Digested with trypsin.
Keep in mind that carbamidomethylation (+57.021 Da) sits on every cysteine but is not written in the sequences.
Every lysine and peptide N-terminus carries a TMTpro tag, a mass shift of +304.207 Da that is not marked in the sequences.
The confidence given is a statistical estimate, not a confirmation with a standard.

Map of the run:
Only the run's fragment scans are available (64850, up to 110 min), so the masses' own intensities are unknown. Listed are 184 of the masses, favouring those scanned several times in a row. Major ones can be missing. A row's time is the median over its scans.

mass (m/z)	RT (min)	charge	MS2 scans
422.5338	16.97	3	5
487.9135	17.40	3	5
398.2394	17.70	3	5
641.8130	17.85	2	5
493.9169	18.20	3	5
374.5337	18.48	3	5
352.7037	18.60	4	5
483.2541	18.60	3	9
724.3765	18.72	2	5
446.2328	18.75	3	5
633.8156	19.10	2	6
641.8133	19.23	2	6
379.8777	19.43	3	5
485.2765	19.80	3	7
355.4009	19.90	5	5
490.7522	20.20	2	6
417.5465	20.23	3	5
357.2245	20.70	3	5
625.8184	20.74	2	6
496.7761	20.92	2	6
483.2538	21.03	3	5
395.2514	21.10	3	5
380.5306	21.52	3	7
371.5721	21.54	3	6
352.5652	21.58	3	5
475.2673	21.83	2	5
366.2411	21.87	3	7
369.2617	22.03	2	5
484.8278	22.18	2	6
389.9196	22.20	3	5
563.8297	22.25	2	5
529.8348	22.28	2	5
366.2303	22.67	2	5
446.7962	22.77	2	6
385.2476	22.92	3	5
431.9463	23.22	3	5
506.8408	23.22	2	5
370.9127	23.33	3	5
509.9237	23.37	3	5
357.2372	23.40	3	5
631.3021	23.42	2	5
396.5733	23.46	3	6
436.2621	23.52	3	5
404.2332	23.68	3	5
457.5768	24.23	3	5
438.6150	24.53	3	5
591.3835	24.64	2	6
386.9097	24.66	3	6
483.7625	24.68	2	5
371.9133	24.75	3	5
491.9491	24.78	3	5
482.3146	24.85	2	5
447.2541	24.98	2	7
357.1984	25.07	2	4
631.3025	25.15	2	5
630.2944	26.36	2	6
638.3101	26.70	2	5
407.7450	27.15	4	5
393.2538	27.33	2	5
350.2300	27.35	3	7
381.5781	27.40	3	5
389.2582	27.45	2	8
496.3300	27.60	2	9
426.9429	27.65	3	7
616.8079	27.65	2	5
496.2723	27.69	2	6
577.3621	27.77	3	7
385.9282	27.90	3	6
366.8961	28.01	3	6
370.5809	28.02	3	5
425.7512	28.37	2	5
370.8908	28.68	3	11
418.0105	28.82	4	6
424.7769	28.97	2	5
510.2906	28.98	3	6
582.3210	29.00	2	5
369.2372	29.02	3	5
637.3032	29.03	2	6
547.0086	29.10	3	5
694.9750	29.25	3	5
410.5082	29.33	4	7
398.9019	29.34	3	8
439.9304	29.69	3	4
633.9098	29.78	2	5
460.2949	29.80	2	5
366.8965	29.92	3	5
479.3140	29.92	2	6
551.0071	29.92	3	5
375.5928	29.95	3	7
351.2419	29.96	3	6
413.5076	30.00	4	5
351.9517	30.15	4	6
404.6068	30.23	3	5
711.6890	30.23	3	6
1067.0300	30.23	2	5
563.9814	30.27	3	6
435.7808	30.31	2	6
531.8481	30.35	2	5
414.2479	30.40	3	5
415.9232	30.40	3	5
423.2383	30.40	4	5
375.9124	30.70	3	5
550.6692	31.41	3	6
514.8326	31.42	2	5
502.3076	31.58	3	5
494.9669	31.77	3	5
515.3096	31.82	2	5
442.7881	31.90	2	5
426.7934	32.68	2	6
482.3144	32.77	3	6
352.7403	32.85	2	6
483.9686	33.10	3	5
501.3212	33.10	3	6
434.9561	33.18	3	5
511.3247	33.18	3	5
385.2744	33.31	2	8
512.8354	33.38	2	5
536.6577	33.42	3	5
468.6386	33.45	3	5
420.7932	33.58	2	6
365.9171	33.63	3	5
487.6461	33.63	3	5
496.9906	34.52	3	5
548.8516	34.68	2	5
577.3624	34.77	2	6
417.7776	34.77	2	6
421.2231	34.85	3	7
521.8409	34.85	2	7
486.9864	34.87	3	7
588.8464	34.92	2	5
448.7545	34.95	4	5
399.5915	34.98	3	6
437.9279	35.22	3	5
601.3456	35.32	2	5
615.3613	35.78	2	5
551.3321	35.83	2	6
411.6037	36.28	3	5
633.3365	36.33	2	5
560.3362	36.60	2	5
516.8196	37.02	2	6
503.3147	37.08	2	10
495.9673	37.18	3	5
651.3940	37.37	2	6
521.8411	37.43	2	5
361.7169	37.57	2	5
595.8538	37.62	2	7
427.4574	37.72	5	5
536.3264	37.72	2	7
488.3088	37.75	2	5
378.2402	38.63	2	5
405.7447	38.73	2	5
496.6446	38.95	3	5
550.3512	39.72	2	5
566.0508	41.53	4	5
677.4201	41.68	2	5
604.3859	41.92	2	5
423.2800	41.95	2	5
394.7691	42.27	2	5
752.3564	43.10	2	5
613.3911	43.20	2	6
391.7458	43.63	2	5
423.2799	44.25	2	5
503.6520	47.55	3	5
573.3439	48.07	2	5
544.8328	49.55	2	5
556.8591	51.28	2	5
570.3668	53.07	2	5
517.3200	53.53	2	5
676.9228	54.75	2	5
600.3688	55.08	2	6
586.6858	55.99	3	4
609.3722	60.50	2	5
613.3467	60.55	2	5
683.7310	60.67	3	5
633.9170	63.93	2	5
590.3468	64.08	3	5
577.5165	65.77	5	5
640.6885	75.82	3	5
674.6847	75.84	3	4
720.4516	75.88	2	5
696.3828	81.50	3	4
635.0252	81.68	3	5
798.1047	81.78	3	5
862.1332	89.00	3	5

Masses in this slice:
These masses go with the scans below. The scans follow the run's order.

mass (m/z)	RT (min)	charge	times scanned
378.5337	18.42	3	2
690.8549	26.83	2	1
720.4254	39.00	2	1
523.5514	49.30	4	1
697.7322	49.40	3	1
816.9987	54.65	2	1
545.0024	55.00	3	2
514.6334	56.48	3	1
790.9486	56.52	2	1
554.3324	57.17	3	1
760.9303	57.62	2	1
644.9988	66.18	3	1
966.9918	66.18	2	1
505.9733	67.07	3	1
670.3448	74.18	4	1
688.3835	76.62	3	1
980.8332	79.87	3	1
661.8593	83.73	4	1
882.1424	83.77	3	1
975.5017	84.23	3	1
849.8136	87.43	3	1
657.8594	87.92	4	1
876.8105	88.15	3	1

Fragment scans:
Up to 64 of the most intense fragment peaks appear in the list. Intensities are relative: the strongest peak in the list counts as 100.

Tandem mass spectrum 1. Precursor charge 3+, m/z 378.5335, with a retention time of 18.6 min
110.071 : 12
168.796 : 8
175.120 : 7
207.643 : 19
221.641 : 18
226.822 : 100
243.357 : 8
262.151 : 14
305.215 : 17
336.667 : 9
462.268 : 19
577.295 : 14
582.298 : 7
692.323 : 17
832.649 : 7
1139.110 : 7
Peptide matches:
1) HDDTVSR (99%)
Assigned peaks: [(110.071, "Imm-H"), (175.120, "y1"), (221.641, "b1 2+"), (262.151, "y2"), (305.215, "intact tag"), (336.667, "b3 2+"), (462.268, "y4"), (577.295, "y5"), (692.323, "y6")]

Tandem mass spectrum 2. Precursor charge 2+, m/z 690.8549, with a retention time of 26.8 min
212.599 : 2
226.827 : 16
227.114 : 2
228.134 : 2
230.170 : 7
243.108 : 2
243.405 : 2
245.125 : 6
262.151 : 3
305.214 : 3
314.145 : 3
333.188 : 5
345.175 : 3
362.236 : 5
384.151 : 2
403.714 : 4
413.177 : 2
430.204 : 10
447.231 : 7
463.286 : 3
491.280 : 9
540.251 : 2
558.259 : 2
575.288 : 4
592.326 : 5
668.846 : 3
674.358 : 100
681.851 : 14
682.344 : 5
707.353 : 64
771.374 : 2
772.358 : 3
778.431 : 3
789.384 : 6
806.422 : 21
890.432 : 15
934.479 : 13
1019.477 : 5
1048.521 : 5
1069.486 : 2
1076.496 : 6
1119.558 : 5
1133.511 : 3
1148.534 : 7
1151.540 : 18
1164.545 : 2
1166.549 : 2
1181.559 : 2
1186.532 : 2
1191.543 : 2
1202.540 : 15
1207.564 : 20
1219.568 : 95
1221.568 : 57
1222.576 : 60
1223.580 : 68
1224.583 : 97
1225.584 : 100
Peptide matches:
1) GETDVQNASR (99%)
Assigned peaks: [(245.125, "y2-NH3"), (262.151, "y2"), (305.214, "intact tag"), (314.145, "int. QNA"), (333.188, "y3"), (362.236, "b1"), (430.204, "y4-NH3"), (447.231, "y4"), (463.286, "a2"), (491.280, "b2"), (558.259, "y5-NH3"), (575.288, "y5"), (592.326, "b3"), (674.358, "y6"), (681.851, "parent-H2O 2+"), (682.344, "parent-NH3 2+"), (707.353, "b4"), (771.374, "y7-H2O"), (772.358, "y7-NH3"), (778.431, "a5"), (789.384, "y7"), (806.422, "b5"), (890.432, "y8"), (934.479, "b6"), (1019.477, "y9"), (1048.521, "b7"), (1119.558, "b8")]

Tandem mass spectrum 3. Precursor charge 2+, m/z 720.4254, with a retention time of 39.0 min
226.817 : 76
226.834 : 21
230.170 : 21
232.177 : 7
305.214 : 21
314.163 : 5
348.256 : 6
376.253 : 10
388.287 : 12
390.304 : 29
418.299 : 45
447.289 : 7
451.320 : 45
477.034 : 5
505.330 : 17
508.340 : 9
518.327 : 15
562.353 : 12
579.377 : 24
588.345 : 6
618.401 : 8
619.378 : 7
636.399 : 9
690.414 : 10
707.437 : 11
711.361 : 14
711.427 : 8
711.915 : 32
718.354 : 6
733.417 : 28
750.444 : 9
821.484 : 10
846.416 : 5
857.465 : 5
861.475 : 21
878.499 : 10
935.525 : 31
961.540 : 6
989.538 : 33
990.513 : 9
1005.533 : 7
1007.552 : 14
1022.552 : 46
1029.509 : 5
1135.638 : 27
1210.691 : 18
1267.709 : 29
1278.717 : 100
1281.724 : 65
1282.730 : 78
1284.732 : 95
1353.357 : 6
Peptide matches:
1) LSGGNQQK (99%)
Assigned peaks: [(305.214, "intact tag"), (390.304, "a1"), (418.299, "b1"), (451.320, "y1"), (505.330, "b2"), (562.353, "b3"), (579.377, "y2"), (619.378, "b4"), (690.414, "y3-NH3"), (707.437, "y3"), (711.427, "parent-H2O 2+"), (711.915, "parent-NH3 2+"), (733.417, "b5"), (821.484, "y4"), (861.475, "b6"), (878.499, "y5"), (935.525, "y6"), (961.540, "a7"), (989.538, "b7"), (1005.533, "y7-NH3"), (1022.552, "y7")]

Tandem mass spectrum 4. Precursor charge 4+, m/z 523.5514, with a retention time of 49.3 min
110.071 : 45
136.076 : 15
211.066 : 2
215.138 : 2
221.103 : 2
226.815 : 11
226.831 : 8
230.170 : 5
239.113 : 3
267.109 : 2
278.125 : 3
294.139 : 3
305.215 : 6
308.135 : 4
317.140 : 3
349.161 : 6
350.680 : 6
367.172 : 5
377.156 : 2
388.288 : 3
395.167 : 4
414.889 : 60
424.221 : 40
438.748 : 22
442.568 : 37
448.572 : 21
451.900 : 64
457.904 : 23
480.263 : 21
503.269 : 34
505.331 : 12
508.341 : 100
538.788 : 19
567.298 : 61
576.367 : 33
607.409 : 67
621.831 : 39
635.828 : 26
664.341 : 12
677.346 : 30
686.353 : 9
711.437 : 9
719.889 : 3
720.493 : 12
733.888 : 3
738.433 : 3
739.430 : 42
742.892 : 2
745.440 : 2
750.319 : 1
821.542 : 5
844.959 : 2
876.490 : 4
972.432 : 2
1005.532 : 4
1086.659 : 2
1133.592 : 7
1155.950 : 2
Peptide matches:
1) VTAYHEAGHTLVGK (99%)
Assigned peaks: [(110.071, "Imm-H"), (136.076, "Imm-Y"), (215.138, "int. TL"), (221.103, "int. HT-H2O"), (239.113, "int. HT"), (267.109, "int. HE"), (305.215, "intact tag"), (367.172, "int. AGHT"), (395.167, "int. HEAG"), (424.221, "b9 3+"), (438.748, "b5 2+"), (457.904, "b10 3+"), (503.269, "b6 2+"), (505.331, "b2"), (508.341, "y2"), (538.788, "b7 2+"), (567.298, "b8 2+"), (576.367, "b3"), (607.409, "y3"), (635.828, "b9 2+"), (677.346, "b10-H2O 2+"), (686.353, "b10 2+"), (711.437, "a4"), (720.493, "y4"), (733.888, "b11-H2O 2+"), (739.430, "b4"), (742.892, "b11 2+"), (821.542, "y5"), (876.490, "b5"), (1005.532, "b6"), (1086.659, "y8"), (1133.592, "b8")]

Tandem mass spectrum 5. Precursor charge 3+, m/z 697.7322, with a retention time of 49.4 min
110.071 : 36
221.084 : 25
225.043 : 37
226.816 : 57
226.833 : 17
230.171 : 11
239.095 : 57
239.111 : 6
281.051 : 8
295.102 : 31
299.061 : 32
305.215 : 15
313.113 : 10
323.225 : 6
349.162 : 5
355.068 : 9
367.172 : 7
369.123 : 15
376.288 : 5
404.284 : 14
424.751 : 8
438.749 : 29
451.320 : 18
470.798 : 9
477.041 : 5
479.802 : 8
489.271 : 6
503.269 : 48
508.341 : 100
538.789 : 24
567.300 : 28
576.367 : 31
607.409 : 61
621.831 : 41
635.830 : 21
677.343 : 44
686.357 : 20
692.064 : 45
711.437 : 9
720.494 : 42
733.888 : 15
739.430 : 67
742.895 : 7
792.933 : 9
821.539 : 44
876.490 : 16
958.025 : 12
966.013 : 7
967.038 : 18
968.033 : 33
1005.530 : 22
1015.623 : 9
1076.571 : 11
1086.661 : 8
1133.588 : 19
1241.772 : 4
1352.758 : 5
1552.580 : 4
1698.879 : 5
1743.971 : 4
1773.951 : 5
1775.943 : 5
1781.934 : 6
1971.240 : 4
The same neutral mass as scan 4, at another charge and at about the same time. The peaks in common include that scan's b9 2+, b10 2+, b11 2+, y2, y3, y4, y5 and y8.
Peptide matches:
1) VTAYHEAGHTLVGK (99%)
Assigned peaks: [(110.071, "Imm-H"), (305.215, "intact tag"), (367.172, "int. AGHT"), (376.288, "a1"), (404.284, "b1"), (438.749, "b5 2+"), (451.320, "y1"), (470.798, "y6-H2O 2+"), (479.802, "y6 2+"), (503.269, "b6 2+"), (508.341, "y2"), (538.789, "b7 2+"), (567.300, "b8 2+"), (576.367, "b3"), (607.409, "y3"), (635.830, "b9 2+"), (677.343, "b10-H2O 2+"), (686.357, "b10 2+"), (692.064, "parent-NH3 3+"), (711.437, "a4"), (720.494, "y4"), (733.888, "b11-H2O 2+"), (739.430, "b4"), (742.895, "b11 2+"), (821.539, "y5"), (876.490, "b5"), (1005.530, "b6"), (1015.623, "y7"), (1076.571, "b7"), (1086.661, "y8"), (1133.588, "b8"), (1352.758, "y10")]

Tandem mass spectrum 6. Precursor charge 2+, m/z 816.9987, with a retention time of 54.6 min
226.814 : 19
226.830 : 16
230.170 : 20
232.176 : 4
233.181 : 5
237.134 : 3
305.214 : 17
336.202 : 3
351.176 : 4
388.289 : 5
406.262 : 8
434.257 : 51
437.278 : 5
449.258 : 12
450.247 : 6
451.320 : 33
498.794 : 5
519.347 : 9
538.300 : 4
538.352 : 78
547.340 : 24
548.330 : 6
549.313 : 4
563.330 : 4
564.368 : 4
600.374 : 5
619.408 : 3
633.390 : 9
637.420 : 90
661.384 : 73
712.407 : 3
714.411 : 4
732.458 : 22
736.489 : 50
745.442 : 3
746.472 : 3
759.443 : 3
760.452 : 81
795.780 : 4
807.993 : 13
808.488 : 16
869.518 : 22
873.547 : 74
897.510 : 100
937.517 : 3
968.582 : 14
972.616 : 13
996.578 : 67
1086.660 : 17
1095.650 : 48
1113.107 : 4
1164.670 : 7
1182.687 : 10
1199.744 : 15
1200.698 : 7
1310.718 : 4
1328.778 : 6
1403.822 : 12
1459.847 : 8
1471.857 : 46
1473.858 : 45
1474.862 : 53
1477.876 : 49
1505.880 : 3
Peptide matches:
1) EINVHVVSK (99%)
Assigned peaks: [(237.134, "int. VH"), (305.214, "intact tag"), (336.202, "int. VHV"), (351.176, "int. NVH"), (406.262, "a1"), (434.257, "b1"), (437.278, "y5 2+"), (449.258, "b5 2+"), (450.247, "int. NVHV"), (451.320, "y1"), (498.794, "b6 2+"), (519.347, "a2"), (538.352, "y2"), (547.340, "b2"), (548.330, "b7 2+"), (600.374, "y8 2+"), (619.408, "y3-H2O"), (633.390, "a3"), (637.420, "y3"), (661.384, "b3"), (732.458, "a4"), (736.489, "y4"), (760.452, "b4"), (807.993, "parent-H2O 2+"), (808.488, "parent-NH3 2+"), (869.518, "a5"), (873.547, "y5"), (897.510, "b5"), (968.582, "a6"), (972.616, "y6"), (996.578, "b6"), (1086.660, "y7"), (1095.650, "b7"), (1164.670, "b8-H2O"), (1182.687, "b8"), (1199.744, "y8")]

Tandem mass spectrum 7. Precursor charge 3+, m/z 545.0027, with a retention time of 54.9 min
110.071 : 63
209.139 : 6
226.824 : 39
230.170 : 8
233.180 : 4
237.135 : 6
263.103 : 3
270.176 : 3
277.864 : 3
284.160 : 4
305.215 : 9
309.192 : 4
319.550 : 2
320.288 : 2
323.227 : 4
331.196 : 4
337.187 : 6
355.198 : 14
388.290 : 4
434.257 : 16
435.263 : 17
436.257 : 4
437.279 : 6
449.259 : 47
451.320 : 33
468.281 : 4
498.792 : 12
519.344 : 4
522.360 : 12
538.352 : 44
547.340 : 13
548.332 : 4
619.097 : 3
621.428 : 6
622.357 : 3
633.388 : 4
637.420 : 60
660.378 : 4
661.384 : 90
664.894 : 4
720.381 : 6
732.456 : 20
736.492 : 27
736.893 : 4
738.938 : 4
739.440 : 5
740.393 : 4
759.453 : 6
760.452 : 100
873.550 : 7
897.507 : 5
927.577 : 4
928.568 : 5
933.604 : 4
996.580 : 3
The same neutral mass as scan 6, in a different charge state and at about the same time. Shared peaks include scan 6's b6 2+, b7 2+, y1, y2, y3, y4, y5 and y5 2+.
Peptide matches:
1) EINVHVVSK (99%)
Assigned peaks: [(110.071, "Imm-H"), (209.139, "int. VH-CO"), (237.135, "int. VH"), (305.215, "intact tag"), (434.257, "b1"), (437.279, "y5 2+"), (449.259, "b5 2+"), (451.320, "y1"), (498.792, "b6 2+"), (519.344, "a2"), (538.352, "y2"), (547.340, "b2"), (548.332, "b7 2+"), (633.388, "a3"), (637.420, "y3"), (661.384, "b3"), (732.456, "a4"), (736.492, "y4"), (760.452, "b4"), (873.550, "y5"), (897.507, "b5"), (996.580, "b6")]

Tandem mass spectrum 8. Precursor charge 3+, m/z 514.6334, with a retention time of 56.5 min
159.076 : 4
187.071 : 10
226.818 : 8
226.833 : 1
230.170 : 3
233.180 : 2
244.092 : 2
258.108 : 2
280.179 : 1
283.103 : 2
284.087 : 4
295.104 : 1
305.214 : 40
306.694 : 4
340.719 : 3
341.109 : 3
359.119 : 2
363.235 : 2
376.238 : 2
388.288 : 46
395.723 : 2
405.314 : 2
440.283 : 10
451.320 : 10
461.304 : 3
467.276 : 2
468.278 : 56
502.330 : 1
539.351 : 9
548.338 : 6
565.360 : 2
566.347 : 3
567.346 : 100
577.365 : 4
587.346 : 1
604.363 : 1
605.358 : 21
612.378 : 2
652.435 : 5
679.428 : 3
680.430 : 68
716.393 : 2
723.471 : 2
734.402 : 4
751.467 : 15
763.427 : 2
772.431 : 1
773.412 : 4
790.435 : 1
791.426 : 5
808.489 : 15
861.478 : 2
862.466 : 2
Peptide matches:
1) YVLAGEGN[Ammonia-loss]K (70%)
Assigned peaks: [(159.076, "int. GE-CO"), (187.071, "int. GE"), (244.092, "int. GEG"), (258.108, "int. AGE"), (284.087, "int. EGN[Ammonia-loss]"), (305.214, "intact tag"), (341.109, "int. GEGN[Ammonia-loss]"), (440.283, "a1"), (451.320, "y1"), (468.278, "b1"), (539.351, "a2"), (548.338, "y2"), (567.346, "b2"), (587.346, "y3-H2O"), (605.358, "y3"), (652.435, "a3"), (680.430, "b3"), (716.393, "y4-H2O"), (723.471, "a4"), (734.402, "y4"), (751.467, "b4"), (773.412, "y5-H2O"), (791.426, "y5"), (808.489, "b5"), (862.466, "y6")]

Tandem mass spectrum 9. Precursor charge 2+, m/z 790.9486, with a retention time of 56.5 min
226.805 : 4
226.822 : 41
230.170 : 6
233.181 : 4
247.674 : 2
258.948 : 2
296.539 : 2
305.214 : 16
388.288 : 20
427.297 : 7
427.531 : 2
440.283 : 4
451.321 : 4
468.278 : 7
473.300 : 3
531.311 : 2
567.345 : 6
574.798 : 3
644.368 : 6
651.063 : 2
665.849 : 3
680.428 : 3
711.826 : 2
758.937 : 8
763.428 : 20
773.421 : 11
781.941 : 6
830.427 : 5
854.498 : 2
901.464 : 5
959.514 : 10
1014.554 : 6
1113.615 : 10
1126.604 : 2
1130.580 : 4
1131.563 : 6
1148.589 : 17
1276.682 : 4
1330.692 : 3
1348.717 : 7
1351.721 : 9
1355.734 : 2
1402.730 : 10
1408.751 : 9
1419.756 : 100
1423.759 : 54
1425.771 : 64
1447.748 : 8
Peptide matches:
1) YVLAGEGNK with a sodium ion in place of a proton (+21.982 Da) (unlocalised) (90%)
Assigned peaks: [(305.214, "intact tag"), (440.283, "a1"), (451.321, "y1"), (468.278, "b1"), (567.345, "b2"), (680.428, "b3"), (773.421, "y4"), (781.941, "parent-H2O 2+"), (830.427, "y5"), (901.464, "y6"), (959.514, "b6"), (1014.554, "y7"), (1113.615, "y8"), (1130.580, "b8")]

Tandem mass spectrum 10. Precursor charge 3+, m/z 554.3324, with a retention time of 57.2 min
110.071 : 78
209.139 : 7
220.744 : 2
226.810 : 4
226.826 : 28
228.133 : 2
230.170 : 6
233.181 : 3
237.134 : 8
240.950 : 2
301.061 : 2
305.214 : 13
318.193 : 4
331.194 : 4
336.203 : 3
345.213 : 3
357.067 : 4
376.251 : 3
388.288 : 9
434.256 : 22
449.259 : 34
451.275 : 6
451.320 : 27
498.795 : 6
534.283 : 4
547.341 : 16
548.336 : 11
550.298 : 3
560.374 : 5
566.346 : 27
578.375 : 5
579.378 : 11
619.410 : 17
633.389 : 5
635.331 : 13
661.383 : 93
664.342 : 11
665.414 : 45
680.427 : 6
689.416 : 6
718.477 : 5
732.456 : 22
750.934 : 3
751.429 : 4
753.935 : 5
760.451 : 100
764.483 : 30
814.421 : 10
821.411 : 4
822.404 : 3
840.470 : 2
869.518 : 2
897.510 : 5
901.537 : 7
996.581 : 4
Against scan 7, this peptide measures about 27.99 Da heavier. The peaks in common include that scan's b2, b3, b4, b5, b5 2+, b6, b6 2+ and y1. Moved by the same mass, divided by the ion's charge: that scan's y2 to 566.346, y3 to 665.414, y4 to 764.483, y5 to 901.537, y5 2+ to 451.275.
Peptide matches:
1) EINVHVVS[Formyl]K (90%)
Assigned peaks: [(110.071, "Imm-H"), (209.139, "int. VH-CO"), (228.133, "int. IN"), (237.134, "int. VH"), (305.214, "intact tag"), (336.203, "int. VHV"), (434.256, "b1"), (449.259, "b5 2+"), (451.275, "y5 2+"), (451.320, "y1"), (498.795, "b6 2+"), (547.341, "b2"), (548.336, "y2-H2O"), (566.346, "y2"), (633.389, "a3"), (661.383, "b3"), (665.414, "y3"), (732.456, "a4"), (760.451, "b4"), (764.483, "y4"), (869.518, "a5"), (897.510, "b5"), (901.537, "y5"), (996.581, "b6")]

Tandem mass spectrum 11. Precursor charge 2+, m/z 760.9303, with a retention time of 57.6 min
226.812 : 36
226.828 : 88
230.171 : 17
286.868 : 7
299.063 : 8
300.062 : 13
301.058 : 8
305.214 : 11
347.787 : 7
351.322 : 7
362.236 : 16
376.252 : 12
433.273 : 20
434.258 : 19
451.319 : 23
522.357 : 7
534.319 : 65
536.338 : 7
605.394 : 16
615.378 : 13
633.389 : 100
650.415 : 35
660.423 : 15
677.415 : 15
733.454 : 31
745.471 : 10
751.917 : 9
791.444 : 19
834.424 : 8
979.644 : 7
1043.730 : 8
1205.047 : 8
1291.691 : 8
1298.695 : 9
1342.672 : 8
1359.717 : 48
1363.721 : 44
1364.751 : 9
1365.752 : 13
Peptide matches: no peptide assigned

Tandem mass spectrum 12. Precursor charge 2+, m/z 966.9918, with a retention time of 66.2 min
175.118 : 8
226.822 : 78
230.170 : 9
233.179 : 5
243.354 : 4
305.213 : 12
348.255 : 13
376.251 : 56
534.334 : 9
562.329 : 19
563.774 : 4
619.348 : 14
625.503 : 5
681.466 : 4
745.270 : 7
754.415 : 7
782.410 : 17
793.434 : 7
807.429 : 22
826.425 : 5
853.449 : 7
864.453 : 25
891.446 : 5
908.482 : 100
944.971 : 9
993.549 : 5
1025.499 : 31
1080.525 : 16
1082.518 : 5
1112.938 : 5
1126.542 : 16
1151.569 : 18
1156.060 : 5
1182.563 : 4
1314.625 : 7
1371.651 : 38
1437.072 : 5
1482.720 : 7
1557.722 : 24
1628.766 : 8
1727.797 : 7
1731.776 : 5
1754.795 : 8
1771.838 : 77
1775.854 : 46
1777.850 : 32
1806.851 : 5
Peptide matches:
1) AWGYAGDTPTTGIYR (99%)
Assigned peaks: [(175.118, "y1"), (305.213, "intact tag"), (348.255, "a1"), (376.251, "b1"), (534.334, "a2"), (562.329, "b2"), (619.348, "b3"), (754.415, "a4"), (782.410, "b4"), (807.429, "y7"), (853.449, "b5"), (891.446, "y8-NH3"), (908.482, "y8"), (1025.499, "b7"), (1080.525, "y10"), (1126.542, "b8"), (1151.569, "y11"), (1314.625, "y12"), (1371.651, "y13"), (1482.720, "b12"), (1557.722, "y14")]

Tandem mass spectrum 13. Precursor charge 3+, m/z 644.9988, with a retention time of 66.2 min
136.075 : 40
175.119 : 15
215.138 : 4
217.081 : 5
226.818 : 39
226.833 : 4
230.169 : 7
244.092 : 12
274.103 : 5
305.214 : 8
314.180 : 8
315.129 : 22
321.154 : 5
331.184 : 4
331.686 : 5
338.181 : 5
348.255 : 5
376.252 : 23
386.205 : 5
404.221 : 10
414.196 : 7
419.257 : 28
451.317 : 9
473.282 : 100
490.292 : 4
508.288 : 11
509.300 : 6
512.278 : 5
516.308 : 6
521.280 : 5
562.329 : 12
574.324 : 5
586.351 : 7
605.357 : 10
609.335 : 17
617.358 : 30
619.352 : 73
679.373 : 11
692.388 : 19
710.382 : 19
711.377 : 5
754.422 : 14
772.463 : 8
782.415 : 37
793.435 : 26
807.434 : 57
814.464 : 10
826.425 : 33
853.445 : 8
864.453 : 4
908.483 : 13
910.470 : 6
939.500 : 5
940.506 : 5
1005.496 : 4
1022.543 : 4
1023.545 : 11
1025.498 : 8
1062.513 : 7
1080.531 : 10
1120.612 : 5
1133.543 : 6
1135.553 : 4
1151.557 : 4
The same neutral mass as scan 12, in a different charge state and at about the same time. Recurring here: scan 12's b3, b4, b5, b7, y1, y7, y8 and y10.
Peptide matches:
1) AWGYAGDTPTTGIYR (99%)
Assigned peaks: [(136.075, "Imm-Y"), (175.119, "y1"), (217.081, "int. DT"), (244.092, "int. AGD"), (274.103, "int. GDT"), (305.214, "intact tag"), (321.154, "y2-NH3"), (338.181, "y2"), (348.255, "a1"), (376.252, "b1"), (404.221, "y7 2+"), (508.288, "y4"), (562.329, "b2"), (609.335, "y5"), (619.352, "b3"), (710.382, "y6"), (754.422, "a4"), (782.415, "b4"), (807.434, "y7"), (853.445, "b5"), (908.483, "y8"), (910.470, "b6"), (1005.496, "y9-H2O"), (1025.498, "b7"), (1062.513, "y10-H2O"), (1080.531, "y10")]

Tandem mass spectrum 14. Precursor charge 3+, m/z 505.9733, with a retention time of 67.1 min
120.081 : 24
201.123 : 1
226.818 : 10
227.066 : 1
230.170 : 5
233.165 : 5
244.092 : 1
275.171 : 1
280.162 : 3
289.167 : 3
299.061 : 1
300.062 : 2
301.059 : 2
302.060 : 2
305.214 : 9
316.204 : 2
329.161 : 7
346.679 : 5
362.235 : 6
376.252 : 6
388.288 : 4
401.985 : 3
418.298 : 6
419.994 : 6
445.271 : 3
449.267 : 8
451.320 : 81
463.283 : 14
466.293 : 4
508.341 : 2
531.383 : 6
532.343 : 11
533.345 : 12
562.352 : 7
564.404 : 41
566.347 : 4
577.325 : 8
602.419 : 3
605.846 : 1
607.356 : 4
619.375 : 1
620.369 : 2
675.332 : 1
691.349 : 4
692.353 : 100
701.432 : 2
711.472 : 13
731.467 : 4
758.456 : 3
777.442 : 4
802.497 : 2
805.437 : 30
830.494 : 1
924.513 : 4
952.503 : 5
Peptide matches:
1) GSQDLFIK (99%)
Assigned peaks: [(120.081, "Imm-F"), (244.092, "int. QD"), (305.214, "intact tag"), (362.235, "b1"), (449.267, "b2"), (451.320, "y1"), (564.404, "y2"), (577.325, "b3"), (675.332, "b4-NH3"), (692.353, "b4"), (711.472, "y3"), (758.456, "parent 2+"), (777.442, "a5"), (805.437, "b5"), (924.513, "a6"), (952.503, "b6")]

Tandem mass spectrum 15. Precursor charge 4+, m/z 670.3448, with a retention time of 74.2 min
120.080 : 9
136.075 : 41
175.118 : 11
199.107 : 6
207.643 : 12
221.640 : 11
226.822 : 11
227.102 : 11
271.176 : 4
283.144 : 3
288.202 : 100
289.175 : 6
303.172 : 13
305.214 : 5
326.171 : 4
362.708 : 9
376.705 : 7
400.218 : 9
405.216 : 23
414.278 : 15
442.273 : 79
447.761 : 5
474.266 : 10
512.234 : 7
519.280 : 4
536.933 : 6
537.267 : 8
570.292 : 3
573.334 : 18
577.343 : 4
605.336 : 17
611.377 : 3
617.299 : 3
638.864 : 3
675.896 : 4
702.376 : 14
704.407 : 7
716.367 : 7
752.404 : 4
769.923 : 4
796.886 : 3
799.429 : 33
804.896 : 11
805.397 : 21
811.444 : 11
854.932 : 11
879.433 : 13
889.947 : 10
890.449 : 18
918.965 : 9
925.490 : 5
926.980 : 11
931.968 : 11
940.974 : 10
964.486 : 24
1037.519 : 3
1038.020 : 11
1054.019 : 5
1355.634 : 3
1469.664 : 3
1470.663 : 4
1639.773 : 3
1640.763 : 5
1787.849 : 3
Peptide matches:
1) HYFGINWDRDVATPEVADIR (99%)
Assigned peaks: [(120.080, "Imm-F"), (136.075, "Imm-Y"), (175.118, "y1"), (199.107, "int. TP"), (221.640, "b1 2+"), (227.102, "int. PE"), (271.176, "y2-NH3"), (288.202, "y2"), (303.172, "b2 2+"), (305.214, "intact tag"), (326.171, "int. PEV"), (376.705, "b3 2+"), (400.218, "y7 2+"), (405.216, "b4 2+"), (414.278, "a1"), (442.273, "b1"), (474.266, "y4"), (512.234, "int. PEVAD"), (536.933, "b10 3+"), (537.267, "b10 3+ 13C"), (573.334, "y5"), (577.343, "a2"), (605.336, "b2"), (702.376, "y6"), (752.404, "b3"), (799.429, "y7"), (804.896, "b10 2+"), (889.947, "b12 2+"), (890.449, "b12 2+ 13C"), (931.968, "b13-NH3 2+"), (1037.519, "y18 2+")]

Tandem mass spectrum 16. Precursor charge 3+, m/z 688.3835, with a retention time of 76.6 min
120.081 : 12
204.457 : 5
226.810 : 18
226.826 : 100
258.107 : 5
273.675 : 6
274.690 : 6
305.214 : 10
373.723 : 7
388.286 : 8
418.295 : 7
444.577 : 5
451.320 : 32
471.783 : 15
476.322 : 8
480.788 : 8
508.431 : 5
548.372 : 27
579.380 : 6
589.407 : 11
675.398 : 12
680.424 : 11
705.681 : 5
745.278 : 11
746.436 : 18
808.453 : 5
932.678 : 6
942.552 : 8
Peptide matches:
1) LAADALTMEYTQK (99%)
Assigned peaks: [(258.107, "int. AAD"), (305.214, "intact tag"), (418.295, "b1"), (451.320, "y1"), (579.380, "y2"), (675.398, "b4"), (680.424, "y3"), (746.436, "b5"), (942.552, "b7-H2O")]

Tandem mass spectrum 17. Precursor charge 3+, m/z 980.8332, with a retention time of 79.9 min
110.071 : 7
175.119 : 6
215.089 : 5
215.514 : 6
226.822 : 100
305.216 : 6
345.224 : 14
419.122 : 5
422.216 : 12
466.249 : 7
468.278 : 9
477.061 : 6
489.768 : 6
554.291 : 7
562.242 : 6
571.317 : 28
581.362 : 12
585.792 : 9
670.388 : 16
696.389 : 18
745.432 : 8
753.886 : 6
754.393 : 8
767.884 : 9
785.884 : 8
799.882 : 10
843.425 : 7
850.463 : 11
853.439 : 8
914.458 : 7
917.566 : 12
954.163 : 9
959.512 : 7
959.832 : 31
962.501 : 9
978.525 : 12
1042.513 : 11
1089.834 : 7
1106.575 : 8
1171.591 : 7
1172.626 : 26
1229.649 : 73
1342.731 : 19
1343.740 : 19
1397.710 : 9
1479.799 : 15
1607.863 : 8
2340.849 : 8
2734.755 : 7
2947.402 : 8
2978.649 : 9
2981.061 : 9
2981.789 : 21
Peptide matches:
1) YLDM[Oxidation]AQQYQHLGPLYEVPEGLR (99%)
Assigned peaks: [(110.071, "Imm-H"), (175.119, "y1"), (305.216, "intact tag"), (345.224, "y3"), (468.278, "b1"), (554.291, "y5-NH3"), (571.317, "y5"), (581.362, "b2"), (670.388, "y6"), (696.389, "b3"), (799.882, "b10 2+"), (843.425, "b4"), (850.463, "b5-CH4SO"), (914.458, "b5"), (962.501, "y8"), (978.525, "b6-CH4SO"), (1042.513, "b6"), (1106.575, "b7-CH4SO"), (1172.626, "y10"), (1229.649, "y11"), (1342.731, "y12"), (1343.740, "y12 13C"), (1397.710, "b9-CH4SO"), (1479.799, "y13"), (1607.863, "y14")]

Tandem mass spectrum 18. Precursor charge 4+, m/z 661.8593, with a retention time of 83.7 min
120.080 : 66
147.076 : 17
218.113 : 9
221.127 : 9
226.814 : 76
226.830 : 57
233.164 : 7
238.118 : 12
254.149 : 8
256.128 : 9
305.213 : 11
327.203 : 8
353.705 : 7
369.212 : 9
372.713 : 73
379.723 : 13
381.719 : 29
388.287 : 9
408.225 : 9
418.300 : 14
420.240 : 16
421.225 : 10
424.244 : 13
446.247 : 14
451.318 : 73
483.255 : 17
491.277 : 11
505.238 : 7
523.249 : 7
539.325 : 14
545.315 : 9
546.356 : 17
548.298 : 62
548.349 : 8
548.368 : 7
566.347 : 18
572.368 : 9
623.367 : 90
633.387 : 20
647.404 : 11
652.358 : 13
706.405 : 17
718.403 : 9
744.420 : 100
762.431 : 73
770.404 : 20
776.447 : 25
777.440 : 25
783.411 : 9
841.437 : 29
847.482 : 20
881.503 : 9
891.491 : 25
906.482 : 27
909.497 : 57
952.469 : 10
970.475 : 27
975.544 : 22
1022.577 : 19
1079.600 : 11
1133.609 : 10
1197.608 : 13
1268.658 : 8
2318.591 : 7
Peptide matches:
1) DAGITFIGPTVANIEAM[Oxidation]GDK (99%)
Assigned peaks: [(120.080, "Imm-F"), (238.118, "int. GPT-H2O"), (256.128, "int. GPT"), (305.213, "intact tag"), (369.212, "int. IGPT"), (420.240, "b1"), (421.225, "y5 2+"), (451.318, "y1"), (483.255, "int. PTVAN"), (491.277, "b2"), (548.298, "b3"), (566.347, "y2"), (623.367, "y3"), (706.405, "y4-CH4SO"), (744.420, "b5-H2O"), (762.431, "b5"), (770.404, "y4"), (777.440, "y5-CH4SO"), (783.411, "y12 2+"), (841.437, "y5"), (881.503, "a6"), (891.491, "b6-H2O"), (906.482, "y6-CH4SO"), (909.497, "b6"), (952.469, "y6-H2O"), (970.475, "y6"), (1022.577, "b7"), (1079.600, "b8"), (1133.609, "y8-CH4SO"), (1197.608, "y8"), (1268.658, "y9")]

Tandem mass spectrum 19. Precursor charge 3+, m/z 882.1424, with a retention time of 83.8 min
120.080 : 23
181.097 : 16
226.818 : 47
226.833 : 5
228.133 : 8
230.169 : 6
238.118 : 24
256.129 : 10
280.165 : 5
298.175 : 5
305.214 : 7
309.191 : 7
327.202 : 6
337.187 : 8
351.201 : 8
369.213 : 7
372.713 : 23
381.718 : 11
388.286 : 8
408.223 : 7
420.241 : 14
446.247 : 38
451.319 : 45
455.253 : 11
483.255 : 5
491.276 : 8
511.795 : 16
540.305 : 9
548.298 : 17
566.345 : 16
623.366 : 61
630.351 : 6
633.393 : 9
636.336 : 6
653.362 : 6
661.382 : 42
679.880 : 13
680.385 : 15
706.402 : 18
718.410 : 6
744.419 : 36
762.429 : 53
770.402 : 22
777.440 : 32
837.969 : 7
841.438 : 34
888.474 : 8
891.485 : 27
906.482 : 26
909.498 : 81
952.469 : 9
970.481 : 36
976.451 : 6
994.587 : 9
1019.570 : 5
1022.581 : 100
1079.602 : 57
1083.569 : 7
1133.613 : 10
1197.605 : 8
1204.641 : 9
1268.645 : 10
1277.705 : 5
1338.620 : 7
Same neutral mass as scan 18, in a different charge state and at about the same time. Shared peaks include that scan's y1, y2, y3, y4, y5, y6, y8 and y9.
Peptide matches:
1) DAGITFIGPTVANIEAM[Oxidation]GDK (99%)
Assigned peaks: [(120.080, "Imm-F"), (228.133, "int. NI"), (238.118, "int. GPT-H2O"), (256.129, "int. GPT"), (280.165, "int. PTV-H2O"), (298.175, "int. PTV"), (305.214, "intact tag"), (369.213, "int. IGPT"), (420.241, "b1"), (451.319, "y1"), (483.255, "int. PTVAN"), (491.276, "b2"), (548.298, "b3"), (566.345, "y2"), (623.366, "y3"), (661.382, "b4"), (706.402, "y4-CH4SO"), (744.419, "b5-H2O"), (762.429, "b5"), (770.402, "y4"), (777.440, "y5-CH4SO"), (841.438, "y5"), (891.485, "b6-H2O"), (906.482, "y6-CH4SO"), (909.498, "b6"), (952.469, "y6-H2O"), (970.481, "y6"), (994.587, "a7"), (1019.570, "y7-CH4SO"), (1022.581, "b7"), (1079.602, "b8"), (1083.569, "y7"), (1133.613, "y8-CH4SO"), (1197.605, "y8"), (1204.641, "y9-CH4SO"), (1268.645, "y9"), (1277.705, "b10")]

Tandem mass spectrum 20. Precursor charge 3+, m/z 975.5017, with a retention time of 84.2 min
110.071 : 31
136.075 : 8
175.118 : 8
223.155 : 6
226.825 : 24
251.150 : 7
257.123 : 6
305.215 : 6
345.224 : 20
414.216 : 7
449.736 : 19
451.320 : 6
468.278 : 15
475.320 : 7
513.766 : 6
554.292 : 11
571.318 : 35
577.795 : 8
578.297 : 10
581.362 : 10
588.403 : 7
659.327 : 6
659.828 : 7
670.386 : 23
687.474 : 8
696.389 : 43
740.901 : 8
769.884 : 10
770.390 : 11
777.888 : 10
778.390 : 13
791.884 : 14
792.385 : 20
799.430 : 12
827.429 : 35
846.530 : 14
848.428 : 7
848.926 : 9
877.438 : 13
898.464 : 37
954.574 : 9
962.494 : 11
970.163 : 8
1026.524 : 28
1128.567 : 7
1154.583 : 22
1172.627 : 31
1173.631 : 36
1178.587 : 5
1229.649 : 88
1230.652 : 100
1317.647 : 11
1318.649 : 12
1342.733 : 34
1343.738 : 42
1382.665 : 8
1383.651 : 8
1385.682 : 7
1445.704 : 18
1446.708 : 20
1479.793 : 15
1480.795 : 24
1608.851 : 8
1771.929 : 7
Relative to scan 17, this peptide measures about 15.99 Da lighter. Recurring here: that scan's y3, y5, y6, y8, y10, y11, y12 and y13. Moved by the same mass, divided by the ion's charge: scan 17's b4 to 827.429, b5 to 898.464, b6 to 1026.524, b10 2+ to 791.884.
Peptide matches:
1) YLDMAQQYQHLGPLYEVPEGLR (99%)
Assigned peaks: [(110.071, "Imm-H"), (136.075, "Imm-Y"), (175.118, "y1"), (223.155, "int. HL-CO"), (251.150, "int. HL"), (257.123, "int. QQ"), (305.215, "intact tag"), (345.224, "y3"), (468.278, "b1"), (554.292, "y5-NH3"), (571.318, "y5"), (581.362, "b2"), (670.386, "y6"), (696.389, "b3"), (791.884, "b10 2+"), (792.385, "b10 2+ 13C"), (799.430, "y7"), (827.429, "b4"), (848.428, "b11 2+"), (848.926, "b11 2+ 13C"), (898.464, "b5"), (962.494, "y8"), (1026.524, "b6"), (1154.583, "b7"), (1172.627, "y10"), (1173.631, "y10 13C"), (1229.649, "y11"), (1230.652, "y11 13C"), (1317.647, "b8"), (1318.649, "b8 13C"), (1342.733, "y12"), (1343.738, "y12 13C"), (1445.704, "b9"), (1446.708, "b9 13C"), (1479.793, "y13"), (1480.795, "y13 13C")]

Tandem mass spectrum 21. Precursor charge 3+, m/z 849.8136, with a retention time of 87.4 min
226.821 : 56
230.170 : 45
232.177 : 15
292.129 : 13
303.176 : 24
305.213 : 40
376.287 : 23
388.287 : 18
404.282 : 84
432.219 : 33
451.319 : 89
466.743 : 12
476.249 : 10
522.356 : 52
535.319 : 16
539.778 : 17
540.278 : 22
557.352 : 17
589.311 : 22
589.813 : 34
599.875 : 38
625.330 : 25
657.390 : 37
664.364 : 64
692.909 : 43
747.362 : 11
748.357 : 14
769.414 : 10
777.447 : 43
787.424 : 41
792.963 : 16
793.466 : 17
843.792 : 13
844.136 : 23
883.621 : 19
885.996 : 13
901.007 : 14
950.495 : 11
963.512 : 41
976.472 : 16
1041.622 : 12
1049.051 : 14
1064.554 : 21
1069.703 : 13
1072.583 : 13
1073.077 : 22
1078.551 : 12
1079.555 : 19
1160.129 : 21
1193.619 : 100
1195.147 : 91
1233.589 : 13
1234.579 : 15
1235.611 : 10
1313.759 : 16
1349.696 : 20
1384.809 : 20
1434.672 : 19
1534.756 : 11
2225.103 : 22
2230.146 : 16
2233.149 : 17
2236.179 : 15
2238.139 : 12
Peptide matches:
1) VMEIADTVADEWKK (99%)
Assigned peaks: [(305.213, "intact tag"), (376.287, "a1"), (404.282, "b1"), (451.319, "y1"), (535.319, "b2"), (599.875, "y4 2+"), (657.390, "y5 2+"), (664.364, "b3"), (692.909, "y6 2+"), (777.447, "b4"), (792.963, "y8 2+"), (793.466, "y8 2+ 13C"), (844.136, "parent-NH3 3+"), (883.621, "y2"), (885.996, "y10 2+"), (963.512, "b6"), (1049.051, "b13 2+"), (1064.554, "b7"), (1069.703, "y3"), (1072.583, "y13 2+"), (1073.077, "y13 2+ 13C"), (1313.759, "y5"), (1349.696, "b10"), (1384.809, "y6")]

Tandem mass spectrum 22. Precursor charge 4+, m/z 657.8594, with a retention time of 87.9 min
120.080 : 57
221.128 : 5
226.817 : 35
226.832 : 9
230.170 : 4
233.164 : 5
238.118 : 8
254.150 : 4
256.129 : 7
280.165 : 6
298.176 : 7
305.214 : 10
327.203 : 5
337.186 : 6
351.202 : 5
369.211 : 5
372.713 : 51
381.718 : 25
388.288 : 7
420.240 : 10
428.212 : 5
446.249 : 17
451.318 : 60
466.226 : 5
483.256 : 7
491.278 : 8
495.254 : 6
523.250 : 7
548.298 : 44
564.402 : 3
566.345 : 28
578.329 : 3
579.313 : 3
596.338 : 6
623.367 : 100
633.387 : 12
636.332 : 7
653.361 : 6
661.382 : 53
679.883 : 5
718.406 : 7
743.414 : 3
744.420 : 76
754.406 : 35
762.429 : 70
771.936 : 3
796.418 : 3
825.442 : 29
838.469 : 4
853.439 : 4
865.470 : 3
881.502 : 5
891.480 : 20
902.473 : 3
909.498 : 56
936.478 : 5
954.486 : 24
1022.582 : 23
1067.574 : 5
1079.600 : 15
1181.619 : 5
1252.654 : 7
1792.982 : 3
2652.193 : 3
Relative to scan 19, this peptide measures about 16.00 Da lighter. Shared peaks include that scan's b4, b5, b6, b7, b8, y1, y2 and y3. Moved by the same mass: scan 19's y4 to 754.406, y5 to 825.442, y6 to 954.486, y7 to 1067.574, y8 to 1181.619.
Peptide matches:
1) DAGITFIGPTVANIEAMGDK (99%)
Assigned peaks: [(120.080, "Imm-F"), (238.118, "int. GPT-H2O"), (256.129, "int. GPT"), (280.165, "int. PTV-H2O"), (298.176, "int. PTV"), (305.214, "intact tag"), (369.211, "int. IGPT"), (420.240, "b1"), (428.212, "int. ANIE"), (451.318, "y1"), (483.256, "int. PTVAN"), (491.278, "b2"), (548.298, "b3"), (566.345, "y2"), (596.338, "int. PTVANI"), (623.367, "y3"), (633.387, "a4"), (653.361, "parent-H2O 4+"), (661.382, "b4"), (744.420, "b5-H2O"), (754.406, "y4"), (762.429, "b5"), (825.442, "y5"), (881.502, "a6"), (891.480, "b6-H2O"), (909.498, "b6"), (936.478, "y6-H2O"), (954.486, "y6"), (1022.582, "b7"), (1067.574, "y7"), (1079.600, "b8"), (1181.619, "y8"), (1252.654, "y9")]

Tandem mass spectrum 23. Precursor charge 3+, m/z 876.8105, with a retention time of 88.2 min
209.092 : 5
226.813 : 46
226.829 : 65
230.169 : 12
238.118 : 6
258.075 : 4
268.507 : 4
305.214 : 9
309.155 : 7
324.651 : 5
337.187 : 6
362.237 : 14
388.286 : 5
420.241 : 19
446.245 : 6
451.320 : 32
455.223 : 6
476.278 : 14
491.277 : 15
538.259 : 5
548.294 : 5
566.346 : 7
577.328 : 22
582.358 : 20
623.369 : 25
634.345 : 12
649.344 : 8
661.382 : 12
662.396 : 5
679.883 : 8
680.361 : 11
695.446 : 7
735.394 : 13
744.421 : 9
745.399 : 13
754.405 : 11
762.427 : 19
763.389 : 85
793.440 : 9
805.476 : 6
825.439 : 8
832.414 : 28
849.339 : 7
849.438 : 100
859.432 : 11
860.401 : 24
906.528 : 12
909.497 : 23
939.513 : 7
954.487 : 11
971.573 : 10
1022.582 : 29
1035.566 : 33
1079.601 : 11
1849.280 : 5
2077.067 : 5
Same neutral mass as scan 22, at another charge and at about the same time. Recurring here: that scan's b7, b8, y1, y2, y3, y4, y5 and y6.
Peptide matches:
1) DAGITFIGPTVANIEAMGDK (99%)
Assigned peaks: [(305.214, "intact tag"), (420.241, "b1"), (451.320, "y1"), (491.277, "b2"), (548.294, "b3"), (566.346, "y2"), (623.369, "y3"), (661.382, "b4"), (744.421, "b5-H2O"), (754.405, "y4"), (762.427, "b5"), (825.439, "y5"), (909.497, "b6"), (954.487, "y6"), (1022.582, "b7"), (1079.601, "b8")]

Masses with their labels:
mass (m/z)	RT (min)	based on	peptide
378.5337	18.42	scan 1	HDDTVSR
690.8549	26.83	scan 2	GETDVQNASR
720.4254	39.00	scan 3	LSGGNQQK
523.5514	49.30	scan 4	VTAYHEAGHTLVGK
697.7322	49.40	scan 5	VTAYHEAGHTLVGK
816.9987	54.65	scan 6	EINVHVVSK
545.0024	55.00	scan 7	EINVHVVSK
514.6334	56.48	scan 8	YVLAGEGN[Ammonia-loss]K (uncertain)
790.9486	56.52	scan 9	YVLAGEGNK + a sodium ion in place of a proton (+21.982 Da) (site open)
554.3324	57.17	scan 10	EINVHVVS[Formyl]K
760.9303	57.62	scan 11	no label
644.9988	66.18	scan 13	AWGYAGDTPTTGIYR
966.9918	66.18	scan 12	AWGYAGDTPTTGIYR
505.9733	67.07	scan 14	GSQDLFIK
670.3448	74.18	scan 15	HYFGINWDRDVATPEVADIR
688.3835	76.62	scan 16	LAADALTMEYTQK
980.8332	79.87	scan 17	YLDM[Oxidation]AQQYQHLGPLYEVPEGLR
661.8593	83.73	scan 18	DAGITFIGPTVANIEAM[Oxidation]GDK
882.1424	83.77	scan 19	DAGITFIGPTVANIEAM[Oxidation]GDK
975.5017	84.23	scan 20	YLDMAQQYQHLGPLYEVPEGLR
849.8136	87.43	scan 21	VMEIADTVADEWKK
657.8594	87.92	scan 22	DAGITFIGPTVANIEAMGDK
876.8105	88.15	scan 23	DAGITFIGPTVANIEAMGDK